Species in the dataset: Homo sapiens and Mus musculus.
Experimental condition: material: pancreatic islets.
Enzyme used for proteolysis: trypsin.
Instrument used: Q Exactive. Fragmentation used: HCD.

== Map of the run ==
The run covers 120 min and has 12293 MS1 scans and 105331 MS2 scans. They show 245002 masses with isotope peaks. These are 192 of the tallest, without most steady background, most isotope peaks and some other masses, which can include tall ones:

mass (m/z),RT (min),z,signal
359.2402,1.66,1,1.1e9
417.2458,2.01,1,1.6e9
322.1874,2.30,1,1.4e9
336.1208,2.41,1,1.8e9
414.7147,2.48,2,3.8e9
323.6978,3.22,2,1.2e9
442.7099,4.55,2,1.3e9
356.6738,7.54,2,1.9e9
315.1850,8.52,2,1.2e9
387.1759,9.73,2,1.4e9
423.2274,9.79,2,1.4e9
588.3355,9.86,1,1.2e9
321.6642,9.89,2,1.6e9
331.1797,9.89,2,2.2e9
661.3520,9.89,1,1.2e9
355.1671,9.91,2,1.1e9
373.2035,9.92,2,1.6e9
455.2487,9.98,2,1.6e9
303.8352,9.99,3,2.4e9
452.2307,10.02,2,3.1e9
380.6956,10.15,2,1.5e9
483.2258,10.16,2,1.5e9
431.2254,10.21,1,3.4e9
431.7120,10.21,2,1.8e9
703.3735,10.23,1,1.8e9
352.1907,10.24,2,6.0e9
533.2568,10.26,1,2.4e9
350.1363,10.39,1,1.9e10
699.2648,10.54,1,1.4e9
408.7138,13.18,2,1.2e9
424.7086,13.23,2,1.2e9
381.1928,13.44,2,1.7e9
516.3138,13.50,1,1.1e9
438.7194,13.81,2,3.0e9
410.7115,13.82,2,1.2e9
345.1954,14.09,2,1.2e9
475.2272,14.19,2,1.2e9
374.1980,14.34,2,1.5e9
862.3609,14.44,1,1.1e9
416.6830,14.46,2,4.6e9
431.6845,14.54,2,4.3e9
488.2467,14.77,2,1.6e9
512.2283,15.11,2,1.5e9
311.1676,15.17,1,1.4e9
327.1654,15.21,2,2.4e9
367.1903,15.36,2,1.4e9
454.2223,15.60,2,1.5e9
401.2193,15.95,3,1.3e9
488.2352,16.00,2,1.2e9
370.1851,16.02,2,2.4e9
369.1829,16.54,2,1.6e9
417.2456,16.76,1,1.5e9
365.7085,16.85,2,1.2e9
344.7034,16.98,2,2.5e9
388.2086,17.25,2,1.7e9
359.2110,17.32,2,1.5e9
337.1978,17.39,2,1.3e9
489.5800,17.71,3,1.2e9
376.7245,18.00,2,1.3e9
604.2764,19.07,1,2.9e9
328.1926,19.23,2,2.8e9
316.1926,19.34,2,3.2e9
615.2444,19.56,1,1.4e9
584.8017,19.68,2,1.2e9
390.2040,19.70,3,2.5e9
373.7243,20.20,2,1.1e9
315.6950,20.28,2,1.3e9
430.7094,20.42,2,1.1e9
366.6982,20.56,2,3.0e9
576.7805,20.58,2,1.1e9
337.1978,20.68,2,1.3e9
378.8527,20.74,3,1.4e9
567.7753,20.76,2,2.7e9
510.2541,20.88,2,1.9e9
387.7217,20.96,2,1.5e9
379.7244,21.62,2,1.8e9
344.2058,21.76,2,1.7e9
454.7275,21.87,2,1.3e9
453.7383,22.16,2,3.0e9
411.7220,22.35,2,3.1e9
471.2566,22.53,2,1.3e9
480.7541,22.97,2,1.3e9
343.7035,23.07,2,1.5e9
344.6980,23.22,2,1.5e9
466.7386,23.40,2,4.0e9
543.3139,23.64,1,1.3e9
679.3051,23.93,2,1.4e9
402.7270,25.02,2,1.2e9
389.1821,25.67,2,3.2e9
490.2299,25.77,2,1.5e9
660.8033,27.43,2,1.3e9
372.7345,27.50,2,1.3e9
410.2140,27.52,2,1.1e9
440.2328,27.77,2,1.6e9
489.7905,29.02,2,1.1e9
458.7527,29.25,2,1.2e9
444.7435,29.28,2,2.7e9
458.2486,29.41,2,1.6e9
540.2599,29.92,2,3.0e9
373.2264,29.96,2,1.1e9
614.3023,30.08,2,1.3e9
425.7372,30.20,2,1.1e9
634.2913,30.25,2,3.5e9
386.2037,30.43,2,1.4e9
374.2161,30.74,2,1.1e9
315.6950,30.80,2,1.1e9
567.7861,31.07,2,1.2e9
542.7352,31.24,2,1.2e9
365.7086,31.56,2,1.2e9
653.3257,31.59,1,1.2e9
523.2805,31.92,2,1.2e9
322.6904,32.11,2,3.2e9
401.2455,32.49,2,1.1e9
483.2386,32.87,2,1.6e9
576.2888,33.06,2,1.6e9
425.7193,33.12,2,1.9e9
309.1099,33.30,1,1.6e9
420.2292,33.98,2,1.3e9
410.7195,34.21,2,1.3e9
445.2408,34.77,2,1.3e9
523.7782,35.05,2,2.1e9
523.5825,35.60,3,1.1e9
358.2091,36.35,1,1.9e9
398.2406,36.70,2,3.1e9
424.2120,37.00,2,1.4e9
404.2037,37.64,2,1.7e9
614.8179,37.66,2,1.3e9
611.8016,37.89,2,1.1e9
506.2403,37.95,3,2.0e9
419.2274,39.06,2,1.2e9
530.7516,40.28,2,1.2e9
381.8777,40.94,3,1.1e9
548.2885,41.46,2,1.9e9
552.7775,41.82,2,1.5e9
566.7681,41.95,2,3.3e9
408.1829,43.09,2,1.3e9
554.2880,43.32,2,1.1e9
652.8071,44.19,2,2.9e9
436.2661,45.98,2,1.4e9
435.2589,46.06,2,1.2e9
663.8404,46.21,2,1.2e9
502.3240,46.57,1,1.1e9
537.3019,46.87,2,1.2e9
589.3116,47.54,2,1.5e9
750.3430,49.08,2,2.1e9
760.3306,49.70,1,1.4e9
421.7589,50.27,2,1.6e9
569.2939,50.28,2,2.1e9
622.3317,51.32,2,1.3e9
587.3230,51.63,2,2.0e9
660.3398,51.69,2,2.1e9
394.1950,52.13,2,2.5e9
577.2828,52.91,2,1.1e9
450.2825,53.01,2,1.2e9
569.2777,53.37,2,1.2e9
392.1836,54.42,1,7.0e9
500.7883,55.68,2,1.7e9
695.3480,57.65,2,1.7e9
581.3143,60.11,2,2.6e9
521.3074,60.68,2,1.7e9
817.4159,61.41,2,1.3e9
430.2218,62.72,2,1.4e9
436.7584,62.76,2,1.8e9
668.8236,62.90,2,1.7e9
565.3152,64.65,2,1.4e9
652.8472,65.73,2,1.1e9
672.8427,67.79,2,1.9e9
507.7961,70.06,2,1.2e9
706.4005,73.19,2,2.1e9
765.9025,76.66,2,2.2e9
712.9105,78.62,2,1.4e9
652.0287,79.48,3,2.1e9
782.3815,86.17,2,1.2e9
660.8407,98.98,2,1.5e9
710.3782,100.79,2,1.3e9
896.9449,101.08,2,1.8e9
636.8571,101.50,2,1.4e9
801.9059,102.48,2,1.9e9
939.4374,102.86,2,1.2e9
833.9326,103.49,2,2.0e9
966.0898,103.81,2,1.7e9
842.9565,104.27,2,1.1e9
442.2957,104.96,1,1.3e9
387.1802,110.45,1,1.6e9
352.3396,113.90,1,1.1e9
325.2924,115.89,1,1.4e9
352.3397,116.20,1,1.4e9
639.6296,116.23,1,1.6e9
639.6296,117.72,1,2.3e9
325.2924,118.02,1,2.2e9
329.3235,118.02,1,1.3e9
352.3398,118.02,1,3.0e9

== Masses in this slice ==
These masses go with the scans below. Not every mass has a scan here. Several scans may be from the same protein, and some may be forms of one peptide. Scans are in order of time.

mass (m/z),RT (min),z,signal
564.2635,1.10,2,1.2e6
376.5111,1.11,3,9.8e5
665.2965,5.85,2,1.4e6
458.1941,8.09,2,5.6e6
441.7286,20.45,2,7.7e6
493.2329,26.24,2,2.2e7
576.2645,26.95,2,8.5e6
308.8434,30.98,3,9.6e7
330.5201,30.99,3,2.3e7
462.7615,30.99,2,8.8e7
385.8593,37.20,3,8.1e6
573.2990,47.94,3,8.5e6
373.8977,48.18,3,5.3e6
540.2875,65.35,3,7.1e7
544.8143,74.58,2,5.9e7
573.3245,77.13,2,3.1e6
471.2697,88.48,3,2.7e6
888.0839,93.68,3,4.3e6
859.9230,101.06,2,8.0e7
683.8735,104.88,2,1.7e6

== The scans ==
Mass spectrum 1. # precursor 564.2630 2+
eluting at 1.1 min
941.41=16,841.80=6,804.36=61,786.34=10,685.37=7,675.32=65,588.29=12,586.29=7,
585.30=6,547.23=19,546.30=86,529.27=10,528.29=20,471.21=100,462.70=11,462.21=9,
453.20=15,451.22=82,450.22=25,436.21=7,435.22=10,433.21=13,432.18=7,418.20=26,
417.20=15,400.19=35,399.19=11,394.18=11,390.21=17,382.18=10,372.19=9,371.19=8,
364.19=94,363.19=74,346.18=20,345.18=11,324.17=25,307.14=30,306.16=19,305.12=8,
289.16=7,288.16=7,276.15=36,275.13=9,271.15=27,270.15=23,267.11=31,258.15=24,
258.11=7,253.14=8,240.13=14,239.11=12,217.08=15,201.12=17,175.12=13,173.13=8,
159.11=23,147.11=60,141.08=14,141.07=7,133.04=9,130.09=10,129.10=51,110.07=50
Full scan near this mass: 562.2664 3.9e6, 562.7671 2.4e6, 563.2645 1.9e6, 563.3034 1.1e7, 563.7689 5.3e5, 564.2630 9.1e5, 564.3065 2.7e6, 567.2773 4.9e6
Peaks accounted for: 175.12 -> y1 +R | 289.16 -> y2 +N | 588.29 -> y5 +GQN | 675.32 -> y6 +S | 804.36 -> y7 +E | 941.41 -> y8 +H | 471.21 -> y8 2+ | 324.17 -> b3 +SVH | 453.20 -> b4 +E | 271.15 -> y2-H2O | 786.34 -> y7-H2O | 394.18 -> y7-NH3 2+ | 462.21 -> y8-H2O 2+ | 462.70 -> y8-NH3 2+ | 306.16 -> b3-H2O | 159.11 -> a2 | 110.07 -> imm H
Ranking: {"SVHESGQNNR": "99%"}
From: Neurabin-1 (PPP1R9A, Q9ULJ8)

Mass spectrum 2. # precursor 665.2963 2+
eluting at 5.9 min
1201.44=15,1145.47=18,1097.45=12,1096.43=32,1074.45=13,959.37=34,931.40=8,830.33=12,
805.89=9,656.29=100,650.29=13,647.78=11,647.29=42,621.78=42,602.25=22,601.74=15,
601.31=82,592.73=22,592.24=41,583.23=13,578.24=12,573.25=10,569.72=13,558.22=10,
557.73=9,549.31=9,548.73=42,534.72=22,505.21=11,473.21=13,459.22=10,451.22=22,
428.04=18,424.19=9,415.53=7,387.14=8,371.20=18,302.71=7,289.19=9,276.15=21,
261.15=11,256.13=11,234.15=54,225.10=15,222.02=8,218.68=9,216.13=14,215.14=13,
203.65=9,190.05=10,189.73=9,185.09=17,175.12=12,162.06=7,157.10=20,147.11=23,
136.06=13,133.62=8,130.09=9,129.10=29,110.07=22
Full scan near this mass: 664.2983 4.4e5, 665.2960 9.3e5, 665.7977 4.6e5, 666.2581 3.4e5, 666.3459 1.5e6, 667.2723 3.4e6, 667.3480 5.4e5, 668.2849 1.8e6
Peaks accounted for: 147.11 -> y1 +K | 234.15 -> y2 +S | 371.20 -> y3 +H | 473.21 -> y7 2+ | 1074.45 -> y8 +E | 1145.47 -> y9 +A | 573.25 -> y9 2+ | 621.78 -> y10 2+ +P | 185.09 -> b2 +SP | 256.13 -> b3 +A | 830.33 -> b7 | 959.37 -> b8 +E | 1096.43 -> b9 +H | 548.73 -> b9 2+ | 592.24 -> b10 2+ +S | 129.10 -> y1-H2O | 130.09 -> y1-NH3 | 216.13 -> y2-H2O | 583.23 -> b10-H2O 2+ | 157.10 -> a2 | 656.29 -> precursor-H2O 2+ | 225.10 -> int. HS | 110.07 -> imm H
Ranking: {"SPAEC(cam)REEHSK": "99%"}
From: 182 kDa tankyrase-1-binding protein (TNKS1BP1, Q9C0C2)

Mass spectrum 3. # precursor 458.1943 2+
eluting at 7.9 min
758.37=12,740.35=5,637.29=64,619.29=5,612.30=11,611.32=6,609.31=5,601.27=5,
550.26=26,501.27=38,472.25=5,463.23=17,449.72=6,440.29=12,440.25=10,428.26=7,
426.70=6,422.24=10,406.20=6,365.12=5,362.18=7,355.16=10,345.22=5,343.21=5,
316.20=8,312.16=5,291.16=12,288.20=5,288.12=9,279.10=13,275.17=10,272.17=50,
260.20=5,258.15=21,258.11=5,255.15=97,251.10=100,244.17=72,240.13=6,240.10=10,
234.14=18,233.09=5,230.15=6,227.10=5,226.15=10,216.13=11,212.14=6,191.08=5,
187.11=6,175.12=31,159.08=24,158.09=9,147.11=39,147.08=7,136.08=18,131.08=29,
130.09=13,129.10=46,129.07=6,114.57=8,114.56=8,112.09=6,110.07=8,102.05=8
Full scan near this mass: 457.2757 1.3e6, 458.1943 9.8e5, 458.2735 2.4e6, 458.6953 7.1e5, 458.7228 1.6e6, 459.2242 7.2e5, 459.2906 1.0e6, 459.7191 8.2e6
Peaks accounted for: 175.12 -> y1 +R | 406.20 -> y4 +GSS | 463.23 -> y5 +G | 550.26 -> y6 +S | 637.29 -> y7 +S | 279.10 -> b2 +DY | 158.09 -> y1-NH3 | 619.29 -> y7-H2O | 251.10 -> a2 | 112.09 -> imm R-NH3 | 136.08 -> imm Y
Ranking: {"DYSSGGSSR": "99%"}
From: 182 kDa tankyrase-1-binding protein (TNKS1BP1, Q9C0C2)

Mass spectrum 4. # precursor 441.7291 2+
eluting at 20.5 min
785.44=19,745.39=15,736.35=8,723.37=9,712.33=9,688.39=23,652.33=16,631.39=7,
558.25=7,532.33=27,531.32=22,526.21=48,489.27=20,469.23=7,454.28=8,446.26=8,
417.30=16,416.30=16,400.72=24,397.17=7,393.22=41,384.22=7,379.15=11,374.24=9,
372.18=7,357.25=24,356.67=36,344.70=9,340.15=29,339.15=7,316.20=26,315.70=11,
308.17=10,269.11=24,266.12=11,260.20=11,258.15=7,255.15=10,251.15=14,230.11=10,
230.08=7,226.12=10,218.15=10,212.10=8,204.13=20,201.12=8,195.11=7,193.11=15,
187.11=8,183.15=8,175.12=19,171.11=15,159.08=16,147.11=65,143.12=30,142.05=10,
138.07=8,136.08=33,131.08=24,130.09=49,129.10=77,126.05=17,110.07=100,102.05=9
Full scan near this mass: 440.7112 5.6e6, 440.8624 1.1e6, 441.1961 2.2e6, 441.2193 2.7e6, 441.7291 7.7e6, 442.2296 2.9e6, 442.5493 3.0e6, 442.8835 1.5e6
Peaks accounted for: 147.11 -> y1 +K | 260.20 -> y2 +L | 357.25 -> y3 +P | 745.39 -> y6 +MQE | 269.11 -> b2 +HM | 397.17 -> b3 +Q | 526.21 -> b4 +E | 736.35 -> b6 +PL | 129.10 -> y1-H2O | 130.09 -> y1-NH3 | 379.15 -> b3-H2O | 102.05 -> imm E | 110.07 -> imm H
Ranking: {"HMQEPLK": "99%"}
From: Microtubule-associated protein 1A (MAP1A, P78559)

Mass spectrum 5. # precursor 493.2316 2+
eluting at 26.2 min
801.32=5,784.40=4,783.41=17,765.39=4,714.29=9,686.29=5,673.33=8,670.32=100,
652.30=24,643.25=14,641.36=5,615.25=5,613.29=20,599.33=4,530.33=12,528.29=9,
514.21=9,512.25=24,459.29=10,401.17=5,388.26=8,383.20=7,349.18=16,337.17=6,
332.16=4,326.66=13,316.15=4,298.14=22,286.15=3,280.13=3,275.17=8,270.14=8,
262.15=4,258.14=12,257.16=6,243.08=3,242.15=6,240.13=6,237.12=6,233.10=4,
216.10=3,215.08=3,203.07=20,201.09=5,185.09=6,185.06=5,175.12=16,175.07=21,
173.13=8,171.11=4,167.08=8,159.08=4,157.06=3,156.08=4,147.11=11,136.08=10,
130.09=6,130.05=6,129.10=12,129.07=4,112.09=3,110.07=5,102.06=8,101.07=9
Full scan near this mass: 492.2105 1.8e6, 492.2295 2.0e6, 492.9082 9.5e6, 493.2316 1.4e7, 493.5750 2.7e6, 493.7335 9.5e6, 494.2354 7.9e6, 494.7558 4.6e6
Peaks accounted for: 175.12 -> y1 +R | 262.15 -> y2 +S | 349.18 -> y3 +S | 512.25 -> y4 +Y | 613.29 -> y5 +T | 670.32 -> y6 +G | 203.07 -> b2 +DS | 316.15 -> b3 +L | 332.16 -> y3-NH3 | 652.30 -> y6-H2O | 326.66 -> y6-H2O 2+ | 765.39 -> y7-H2O | 383.20 -> y7-H2O 2+ | 185.06 -> b2-H2O | 298.14 -> b3-H2O | 175.07 -> a2 | 159.08 -> int. GT | 171.11 -> int. LG | 240.13 -> int. SLG-H2O | 258.14 -> int. SLG | 112.09 -> imm R-NH3 | 136.08 -> imm Y
Ranking: {"DSLGTYSSR": "99%"}
From: 182 kDa tankyrase-1-binding protein (TNKS1BP1, Q9C0C2)

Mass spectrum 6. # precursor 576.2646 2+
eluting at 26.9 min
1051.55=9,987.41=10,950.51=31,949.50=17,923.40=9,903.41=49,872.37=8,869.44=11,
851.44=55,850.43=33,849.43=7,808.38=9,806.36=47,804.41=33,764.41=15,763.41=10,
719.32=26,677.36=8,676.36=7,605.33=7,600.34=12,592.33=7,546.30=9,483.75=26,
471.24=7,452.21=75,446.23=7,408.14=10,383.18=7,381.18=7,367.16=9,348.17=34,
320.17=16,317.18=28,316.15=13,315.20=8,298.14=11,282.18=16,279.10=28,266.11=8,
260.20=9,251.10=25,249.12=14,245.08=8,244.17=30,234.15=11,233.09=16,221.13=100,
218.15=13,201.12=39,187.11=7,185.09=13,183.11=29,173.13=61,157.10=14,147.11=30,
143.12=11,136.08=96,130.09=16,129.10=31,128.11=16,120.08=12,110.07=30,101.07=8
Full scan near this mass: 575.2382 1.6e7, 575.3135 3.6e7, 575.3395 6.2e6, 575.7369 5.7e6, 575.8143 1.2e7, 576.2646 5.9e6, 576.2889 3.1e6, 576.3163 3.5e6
Peaks accounted for: 147.11 -> y1 +K | 218.15 -> y2 +A | 719.32 -> y7 | 806.36 -> y8 +S | 903.41 -> y9 +P | 452.21 -> y9 2+ | 249.12 -> b2 +TF | 129.10 -> y1-H2O | 130.09 -> y1-NH3 | 201.12 -> y2-NH3 | 987.41 -> b10-H2O | 221.13 -> a2 | 120.08 -> imm F
Ranking: {"TFPSGGEEEAK": "99%"}
From: 182 kDa tankyrase-1-binding protein (TNKS1BP1, Q9C0C2)

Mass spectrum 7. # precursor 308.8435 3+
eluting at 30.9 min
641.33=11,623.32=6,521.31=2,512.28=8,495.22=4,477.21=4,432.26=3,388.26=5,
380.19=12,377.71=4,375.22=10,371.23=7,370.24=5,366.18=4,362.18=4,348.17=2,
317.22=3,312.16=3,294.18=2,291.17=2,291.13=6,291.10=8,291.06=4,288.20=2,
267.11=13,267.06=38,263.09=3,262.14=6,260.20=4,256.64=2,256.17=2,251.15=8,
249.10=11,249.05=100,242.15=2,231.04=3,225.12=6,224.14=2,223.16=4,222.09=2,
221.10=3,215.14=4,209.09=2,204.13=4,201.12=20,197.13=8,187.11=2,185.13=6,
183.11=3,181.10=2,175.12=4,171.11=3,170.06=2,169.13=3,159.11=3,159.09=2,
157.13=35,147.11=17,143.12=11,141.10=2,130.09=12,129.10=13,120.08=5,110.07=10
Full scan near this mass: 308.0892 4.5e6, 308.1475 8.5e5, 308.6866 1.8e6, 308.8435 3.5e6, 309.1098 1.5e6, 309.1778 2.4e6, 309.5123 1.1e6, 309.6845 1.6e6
Peaks accounted for: 147.11 -> y1 +K | 262.14 -> y2 +D | 375.22 -> y3 +L | 512.28 -> y4 +H | 256.64 -> y4 2+ | 641.33 -> y5 +E | 377.71 -> y6 2+ +I | 171.11 -> b2 +VA | 129.10 -> y1-H2O | 130.09 -> y1-NH3 | 623.32 -> y5-H2O | 312.16 -> y5-H2O 2+ | 143.12 -> a2 | 362.18 -> int. IEH-H2O | 366.18 -> int. HLD | 380.19 -> int. IEH | 495.22 -> int. EHLD | 110.07 -> imm H
Ranking: {"VAIEHLDK": "99%"}
From: T-complex protein 1 subunit epsilon (CCT5, P48643)

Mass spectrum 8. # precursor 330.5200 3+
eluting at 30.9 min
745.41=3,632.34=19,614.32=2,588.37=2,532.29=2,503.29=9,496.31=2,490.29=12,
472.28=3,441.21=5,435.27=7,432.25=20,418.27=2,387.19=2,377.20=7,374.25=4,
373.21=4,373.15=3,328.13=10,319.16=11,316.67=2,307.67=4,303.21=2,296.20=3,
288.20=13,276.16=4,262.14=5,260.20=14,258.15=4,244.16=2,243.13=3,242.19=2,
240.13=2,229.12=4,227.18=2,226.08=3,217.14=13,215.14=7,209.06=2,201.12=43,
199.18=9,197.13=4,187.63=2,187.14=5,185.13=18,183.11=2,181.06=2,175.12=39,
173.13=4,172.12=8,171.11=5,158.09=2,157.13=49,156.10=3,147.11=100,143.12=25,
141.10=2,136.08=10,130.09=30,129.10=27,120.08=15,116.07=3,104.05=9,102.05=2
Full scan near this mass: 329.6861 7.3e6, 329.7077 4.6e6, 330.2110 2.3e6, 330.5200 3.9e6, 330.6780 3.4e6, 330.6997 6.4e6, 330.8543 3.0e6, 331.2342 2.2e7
Peaks accounted for: 175.12 -> y1 +R | 303.21 -> y2 +K | 374.25 -> y3 +A | 187.63 -> y3 2+ | 503.29 -> y4 +E | 632.34 -> y5 +E | 316.67 -> y5 2+ | 745.41 -> y6 +I | 373.21 -> y6 2+ | 158.09 -> y1-NH3 | 614.32 -> y5-H2O | 307.67 -> y5-H2O 2+ | 217.14 -> a2 | 102.05 -> imm E | 104.05 -> imm M
Ranking: {"MIIEEAKR": "50%", "MLLEEAKR": "50%"}
Mass alone cannot separate the I and L versions.
From: T-complex protein 1 subunit epsilon (CCT5, P48643) (or a close relative)

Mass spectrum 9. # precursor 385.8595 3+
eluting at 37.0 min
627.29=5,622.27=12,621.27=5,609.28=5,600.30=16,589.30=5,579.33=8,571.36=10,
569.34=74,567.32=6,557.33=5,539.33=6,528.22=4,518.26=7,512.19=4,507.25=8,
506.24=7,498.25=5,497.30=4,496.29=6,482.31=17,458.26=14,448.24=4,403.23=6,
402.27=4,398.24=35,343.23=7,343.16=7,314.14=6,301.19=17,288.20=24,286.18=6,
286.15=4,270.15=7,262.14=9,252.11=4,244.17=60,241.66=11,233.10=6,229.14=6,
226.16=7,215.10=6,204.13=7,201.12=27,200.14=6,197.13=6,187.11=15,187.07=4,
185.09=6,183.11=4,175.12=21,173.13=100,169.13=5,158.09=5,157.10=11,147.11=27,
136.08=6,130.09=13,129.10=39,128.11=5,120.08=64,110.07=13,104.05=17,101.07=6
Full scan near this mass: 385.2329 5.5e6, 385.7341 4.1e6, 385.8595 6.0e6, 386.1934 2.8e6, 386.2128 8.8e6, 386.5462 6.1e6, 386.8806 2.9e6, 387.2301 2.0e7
Peaks accounted for: 147.11 -> y1 +K | 204.13 -> y2 +G | 301.19 -> y3 +P | 398.24 -> y4 +P | 448.24 -> y9 2+ | 512.19 -> b5 | 129.10 -> y1-H2O | 130.09 -> y1-NH3 | 187.11 -> y2-NH3 | 233.10 -> a2 | 252.11 -> int. GGH | 104.05 -> imm M | 110.07 -> imm H | 120.08 -> imm F
Ranking: {"MEGGHFVPPGK": "99%"}
From: 182 kDa tankyrase-1-binding protein (TNKS1BP1, Q9C0C2)
Probably mixed in: AKGEVDVDVPK (3+), giving 200.14 -> b2 | 244.17 -> y2 | 343.23 -> y3 | 458.26 -> y4 | 557.33 -> y5 | 600.30 -> b6

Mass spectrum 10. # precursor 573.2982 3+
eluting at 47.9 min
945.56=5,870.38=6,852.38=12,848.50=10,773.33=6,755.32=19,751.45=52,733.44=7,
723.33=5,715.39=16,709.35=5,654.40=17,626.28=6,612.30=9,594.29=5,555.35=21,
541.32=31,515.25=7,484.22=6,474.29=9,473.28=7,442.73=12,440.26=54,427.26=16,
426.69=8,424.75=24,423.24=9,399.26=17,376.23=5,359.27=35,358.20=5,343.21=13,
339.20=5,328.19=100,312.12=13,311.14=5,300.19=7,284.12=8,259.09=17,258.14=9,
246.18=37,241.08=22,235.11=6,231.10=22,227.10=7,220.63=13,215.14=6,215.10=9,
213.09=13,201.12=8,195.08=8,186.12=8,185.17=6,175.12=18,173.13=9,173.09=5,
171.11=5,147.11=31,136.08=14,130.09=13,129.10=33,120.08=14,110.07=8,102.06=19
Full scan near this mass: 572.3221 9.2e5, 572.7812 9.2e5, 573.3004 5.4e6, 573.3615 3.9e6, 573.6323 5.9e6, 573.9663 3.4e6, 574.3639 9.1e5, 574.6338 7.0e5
Peaks accounted for: 175.12 -> y1 +R | 343.21 -> y3 +PA | 440.26 -> y4 +P | 220.63 -> y4 2+ | 654.40 -> y6 +LT | 751.45 -> y7 +P | 376.23 -> y7 2+ | 848.50 -> y8 +P | 424.75 -> y8 2+ | 945.56 -> y9 +P | 473.28 -> y9 2+ | 259.09 -> b2 +EE | 515.25 -> b5 +AGK | 773.33 -> b7 +EE | 870.38 -> b8 +P | 484.22 -> b9 2+ +P | 423.24 -> y4-NH3 | 733.44 -> y7-H2O | 241.08 -> b2-H2O | 312.12 -> b3-H2O | 626.28 -> b6-H2O | 755.32 -> b7-H2O | 852.38 -> b8-H2O | 426.69 -> b8-H2O 2+ | 102.06 -> a1 | 231.10 -> a2 | 186.12 -> int. GK | 215.14 -> int. LT | 227.10 -> int. EP | 258.14 -> int. KE
Ranking: {"EEAGKEEPPPLTPPAR": "99%"}
From: 182 kDa tankyrase-1-binding protein (TNKS1BP1, Q9C0C2)

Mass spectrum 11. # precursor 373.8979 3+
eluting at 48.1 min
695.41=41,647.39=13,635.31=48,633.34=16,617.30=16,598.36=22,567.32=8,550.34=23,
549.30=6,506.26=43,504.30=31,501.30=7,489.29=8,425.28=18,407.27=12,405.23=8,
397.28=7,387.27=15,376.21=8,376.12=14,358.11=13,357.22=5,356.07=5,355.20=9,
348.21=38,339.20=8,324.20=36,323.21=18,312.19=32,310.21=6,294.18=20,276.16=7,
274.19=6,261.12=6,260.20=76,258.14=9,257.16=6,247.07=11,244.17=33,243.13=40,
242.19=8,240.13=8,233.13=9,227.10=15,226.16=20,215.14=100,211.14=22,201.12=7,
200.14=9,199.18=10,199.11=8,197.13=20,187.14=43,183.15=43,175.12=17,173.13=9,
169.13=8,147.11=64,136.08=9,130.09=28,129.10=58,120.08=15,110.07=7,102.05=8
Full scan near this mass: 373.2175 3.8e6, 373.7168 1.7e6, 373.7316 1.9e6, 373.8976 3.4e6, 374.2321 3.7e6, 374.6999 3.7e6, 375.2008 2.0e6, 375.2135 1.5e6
Peaks accounted for: 147.11 -> y1 +K | 276.16 -> y2 +E | 501.30 -> y4 +KP | 598.36 -> y5 +P | 695.41 -> y6 +P | 348.21 -> y6 2+ | 211.14 -> b2 +PL | 312.19 -> b3 +T | 425.28 -> b4 +L | 129.10 -> y1-H2O | 130.09 -> y1-NH3 | 258.14 -> y2-H2O | 355.20 -> y3-H2O | 339.20 -> y6-H2O 2+ | 294.18 -> b3-H2O | 407.27 -> b4-H2O | 183.15 -> a2 | 397.28 -> a4 | 323.21 -> int. PPK | 549.30 -> int. PPKPE | 102.05 -> imm E
Ranking: {"PLTLPPKPEK": "99%"}
From: 182 kDa tankyrase-1-binding protein (TNKS1BP1, Q9C0C2)

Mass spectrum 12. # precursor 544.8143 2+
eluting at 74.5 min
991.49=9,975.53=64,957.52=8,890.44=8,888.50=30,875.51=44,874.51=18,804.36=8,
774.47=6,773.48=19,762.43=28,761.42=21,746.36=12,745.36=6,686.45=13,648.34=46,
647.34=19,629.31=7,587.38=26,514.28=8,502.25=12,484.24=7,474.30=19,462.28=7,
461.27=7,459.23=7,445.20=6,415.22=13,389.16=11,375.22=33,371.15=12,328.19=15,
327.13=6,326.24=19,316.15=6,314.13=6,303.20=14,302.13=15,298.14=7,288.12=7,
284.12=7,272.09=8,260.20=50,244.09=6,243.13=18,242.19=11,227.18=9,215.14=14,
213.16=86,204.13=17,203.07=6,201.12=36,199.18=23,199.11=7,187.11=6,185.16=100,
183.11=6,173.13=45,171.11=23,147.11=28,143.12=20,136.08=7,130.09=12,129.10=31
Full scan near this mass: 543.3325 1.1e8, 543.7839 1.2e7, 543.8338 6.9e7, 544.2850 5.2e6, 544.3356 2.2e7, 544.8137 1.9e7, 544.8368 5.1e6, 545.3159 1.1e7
Peaks accounted for: 147.11 -> y1 +K | 260.20 -> y2 +I | 375.22 -> y3 +D | 587.38 -> y5 +LV | 686.45 -> y6 +V | 773.48 -> y7 +S | 888.50 -> y8 +D | 975.53 -> y9 +S | 201.12 -> b2 +IS | 316.15 -> b3 +D | 502.25 -> b5 +SV | 129.10 -> y1-H2O | 130.09 -> y1-NH3 | 242.19 -> y2-H2O | 957.52 -> y9-H2O | 183.11 -> b2-H2O | 298.14 -> b3-H2O | 484.24 -> b5-H2O | 173.13 -> a2 | 284.12 -> int. DSV-H2O | 302.13 -> int. DSV | 328.19 -> int. LVD | 389.16 -> int. SDSV | 415.22 -> int. DSVL
Ranking: {"ISDSVLVDIK": "99%"}
From: T-complex protein 1 subunit epsilon (CCT5, P48643)
Probably mixed in: LVLLGESAVGK (2+), giving 204.13 -> y2 | 213.16 -> b2 | 303.20 -> y3 | 326.24 -> b3 | 461.27 -> y5 | 647.34 -> y7

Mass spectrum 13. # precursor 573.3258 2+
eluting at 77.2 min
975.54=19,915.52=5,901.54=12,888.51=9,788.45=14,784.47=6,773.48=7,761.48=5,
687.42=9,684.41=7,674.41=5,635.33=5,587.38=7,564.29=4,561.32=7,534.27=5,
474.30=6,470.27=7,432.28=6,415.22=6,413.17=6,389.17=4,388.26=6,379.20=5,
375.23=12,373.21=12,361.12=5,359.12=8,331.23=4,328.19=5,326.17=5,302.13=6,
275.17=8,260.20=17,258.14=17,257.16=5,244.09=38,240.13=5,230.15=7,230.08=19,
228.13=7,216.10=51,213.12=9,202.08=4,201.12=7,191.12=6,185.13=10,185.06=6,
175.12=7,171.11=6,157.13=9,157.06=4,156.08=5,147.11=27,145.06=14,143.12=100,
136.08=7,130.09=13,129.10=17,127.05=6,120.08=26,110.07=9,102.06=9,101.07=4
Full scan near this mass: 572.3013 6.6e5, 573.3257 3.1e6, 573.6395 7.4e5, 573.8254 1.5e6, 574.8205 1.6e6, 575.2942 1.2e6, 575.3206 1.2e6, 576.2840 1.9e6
Compared with scan 12, this peptide measures about 57.02 Da heavier. The peaks in common include that scan's y1, y2, y3, y5, y7, y8 and y9. Moved by the same mass: that scan's b2 to 258.14.
Peaks accounted for: 147.11 -> y1 +K | 260.20 -> y2 +I | 375.23 -> y3 +D | 474.30 -> y4 +V | 587.38 -> y5 +L | 773.48 -> y7 +SV | 888.51 -> y8 +D | 975.54 -> y9 +S | 171.11 -> b1 +(cam)-I | 258.14 -> b2 +S | 129.10 -> y1-H2O | 130.09 -> y1-NH3 | 240.13 -> b2-H2O | 143.12 -> a1 | 230.15 -> a2 | 302.13 -> int. DSV | 328.19 -> int. LVD | 389.17 -> int. SDSV
Ranking: {"(cam)-ISDSVLVDIK": "85%"}
From: T-complex protein 1 subunit epsilon (CCT5, P48643)

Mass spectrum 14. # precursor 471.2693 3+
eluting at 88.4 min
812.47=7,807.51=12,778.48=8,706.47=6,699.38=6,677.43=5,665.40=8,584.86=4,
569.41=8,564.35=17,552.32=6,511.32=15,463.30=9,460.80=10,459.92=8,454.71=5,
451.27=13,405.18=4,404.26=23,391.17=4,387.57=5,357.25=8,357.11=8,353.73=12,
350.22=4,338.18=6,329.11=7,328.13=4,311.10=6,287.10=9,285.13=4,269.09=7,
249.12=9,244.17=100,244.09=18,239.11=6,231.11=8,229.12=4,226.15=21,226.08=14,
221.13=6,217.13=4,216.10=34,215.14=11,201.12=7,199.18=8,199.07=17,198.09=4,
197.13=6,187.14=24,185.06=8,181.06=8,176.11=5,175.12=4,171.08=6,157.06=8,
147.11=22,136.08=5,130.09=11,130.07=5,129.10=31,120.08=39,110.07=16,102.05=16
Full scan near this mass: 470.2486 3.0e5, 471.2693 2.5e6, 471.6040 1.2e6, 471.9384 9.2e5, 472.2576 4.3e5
Peaks accounted for: 147.11 -> y1 +K | 244.17 -> y2 +P | 357.25 -> y3 +I | 569.41 -> y5 +VL | 706.47 -> y6 +H | 353.73 -> y6 2+ | 807.51 -> y7 +T | 404.26 -> y7 2+ | 460.80 -> y8 2+ +I | 511.32 -> y9 2+ +T | 584.86 -> y10 2+ +F | 244.09 -> b2 +NE | 129.10 -> y1-H2O | 130.09 -> y1-NH3 | 226.15 -> y2-H2O | 226.08 -> b2-H2O | 216.10 -> a2 | 187.14 -> int. TI-CO | 197.13 -> int. TI-H2O | 215.14 -> int. TI | 221.13 -> int. FT-CO | 231.11 -> int. FT-H2O | 239.11 -> int. TH | 249.12 -> int. FT | 338.18 -> int. THV | 350.22 -> int. HVL | 451.27 -> int. ITHV | 463.30 -> int. HVLI | 102.05 -> imm E | 110.07 -> imm H | 120.08 -> imm F
Ranking: {"NEFTITHVLIPK": "99%"}
From: STAM-binding protein (STAMBP, O95630)

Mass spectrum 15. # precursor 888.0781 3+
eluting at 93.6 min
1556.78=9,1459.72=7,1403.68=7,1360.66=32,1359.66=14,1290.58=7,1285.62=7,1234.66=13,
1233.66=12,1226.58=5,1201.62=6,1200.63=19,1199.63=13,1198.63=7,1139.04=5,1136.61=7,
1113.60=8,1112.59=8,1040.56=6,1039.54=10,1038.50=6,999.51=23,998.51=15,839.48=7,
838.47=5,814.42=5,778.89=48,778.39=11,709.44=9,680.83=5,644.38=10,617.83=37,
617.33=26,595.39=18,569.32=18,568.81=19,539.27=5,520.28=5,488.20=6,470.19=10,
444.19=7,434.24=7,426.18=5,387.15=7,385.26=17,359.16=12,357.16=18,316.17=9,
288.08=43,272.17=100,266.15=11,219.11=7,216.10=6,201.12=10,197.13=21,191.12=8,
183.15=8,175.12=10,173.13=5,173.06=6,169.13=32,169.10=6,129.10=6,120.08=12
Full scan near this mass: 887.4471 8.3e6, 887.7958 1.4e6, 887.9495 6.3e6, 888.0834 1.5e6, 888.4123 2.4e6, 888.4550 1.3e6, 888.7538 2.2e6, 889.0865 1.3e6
Peaks accounted for: 1290.58 -> y11 | 1403.68 -> y12 +L | 1038.50 -> y19 2+ | 173.06 -> b2 +DG | 288.08 -> b3 +D | 387.15 -> b4 +V | 488.20 -> b5 +T | 129.10 -> y1-H2O | 201.12 -> y2-NH3 | 1226.58 -> y11-CH4SO | 470.19 -> b5-H2O | 359.16 -> a4
Ranking: {"DGDVTVTNDGATILSMM(ox)DVDHQIAK": "45%", "DGDVTVTNDGATILSM(ox)MDVDHQIAK": "40%"}
The site of the modification is ambiguous.
From: T-complex protein 1 subunit epsilon (CCT5, P48643)
Probably mixed in: FAPVC(cam)SIC(cam)ENPIIPR (2+), giving 175.12 -> y1 | 219.11 -> b2 | 272.17 -> y2 | 316.17 -> b3 | 385.26 -> y3 | 595.39 -> y5 | 709.44 -> y6 | 998.51 -> y8 | 1198.63 -> y10

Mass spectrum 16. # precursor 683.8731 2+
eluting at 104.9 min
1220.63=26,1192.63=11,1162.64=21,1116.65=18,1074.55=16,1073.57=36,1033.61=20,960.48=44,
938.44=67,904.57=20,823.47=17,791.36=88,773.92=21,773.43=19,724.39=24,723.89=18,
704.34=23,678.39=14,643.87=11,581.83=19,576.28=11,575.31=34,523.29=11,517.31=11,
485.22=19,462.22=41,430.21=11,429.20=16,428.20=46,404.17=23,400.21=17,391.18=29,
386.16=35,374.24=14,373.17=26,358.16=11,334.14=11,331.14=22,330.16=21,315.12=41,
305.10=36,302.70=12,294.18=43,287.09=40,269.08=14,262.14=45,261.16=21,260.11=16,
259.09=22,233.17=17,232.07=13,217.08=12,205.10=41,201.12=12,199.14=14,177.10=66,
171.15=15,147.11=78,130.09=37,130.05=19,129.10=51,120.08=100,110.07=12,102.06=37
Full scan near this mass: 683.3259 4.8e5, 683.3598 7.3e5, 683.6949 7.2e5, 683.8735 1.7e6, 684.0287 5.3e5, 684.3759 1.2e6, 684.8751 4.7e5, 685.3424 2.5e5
Peaks accounted for: 147.11 -> y1 +K | 129.10 -> y1-H2O | 130.09 -> y1-NH3 | 120.08 -> imm F
Ranking: {"TFDALLDSLSRK at M+1": "30%", "YSPSVKSPGAVFK": "5%"}
Another sequence also explains some of the peaks.
From: Oxygen-regulated protein 1 (Rp1, P56716, Mus musculus), if the peptide is right

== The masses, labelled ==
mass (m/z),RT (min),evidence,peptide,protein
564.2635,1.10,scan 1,SVHESGQNNR,PPP1R9A
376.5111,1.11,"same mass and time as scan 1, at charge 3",SVHESGQNNR,PPP1R9A
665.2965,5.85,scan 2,SPAEC(cam)REEHSK,TNKS1BP1
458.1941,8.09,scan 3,DYSSGGSSR,TNKS1BP1
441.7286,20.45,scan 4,HMQEPLK,MAP1A
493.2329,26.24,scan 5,DSLGTYSSR,TNKS1BP1
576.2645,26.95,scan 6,TFPSGGEEEAK,TNKS1BP1
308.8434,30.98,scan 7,VAIEHLDK,CCT5
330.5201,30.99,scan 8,MIIEEAKR (I or L uncertain),CCT5 (or a close relative)
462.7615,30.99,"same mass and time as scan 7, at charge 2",VAIEHLDK,CCT5
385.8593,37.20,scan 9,MEGGHFVPPGK,TNKS1BP1
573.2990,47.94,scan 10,EEAGKEEPPPLTPPAR,TNKS1BP1
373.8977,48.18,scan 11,PLTLPPKPEK,TNKS1BP1
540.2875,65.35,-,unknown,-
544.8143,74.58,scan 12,ISDSVLVDIK,CCT5
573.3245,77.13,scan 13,(cam)-ISDSVLVDIK,CCT5
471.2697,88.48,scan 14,NEFTITHVLIPK,STAMBP
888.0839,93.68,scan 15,DGDVTVTNDGATILSMM(ox)DVDHQIAK (site uncertain),CCT5
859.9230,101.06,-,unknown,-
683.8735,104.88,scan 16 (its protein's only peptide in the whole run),TFDALLDSLSRK at M+1 (only a guess),"Rp1, if the peptide is right (rests on one peptide)"

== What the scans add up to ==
- Scans 2, 3, 5, 6, 9, 10 and 11: 7 peptides of 182 kDa tankyrase-1-binding protein (TNKS1BP1, Q9C0C2). These scans cover residues 120-135, 228-238, 403-413, 871-879, 960-968, 1143-1153 and 1698-1707 of its 1729 residues.
- Scans 7, 8, 12, 13 and 15: 4 peptides of T-complex protein 1 subunit epsilon (CCT5, P48643). These scans cover residues 65-89, 143-160 and 393-400 of its 541 residues. 1 of the peptides could also come from a close relative.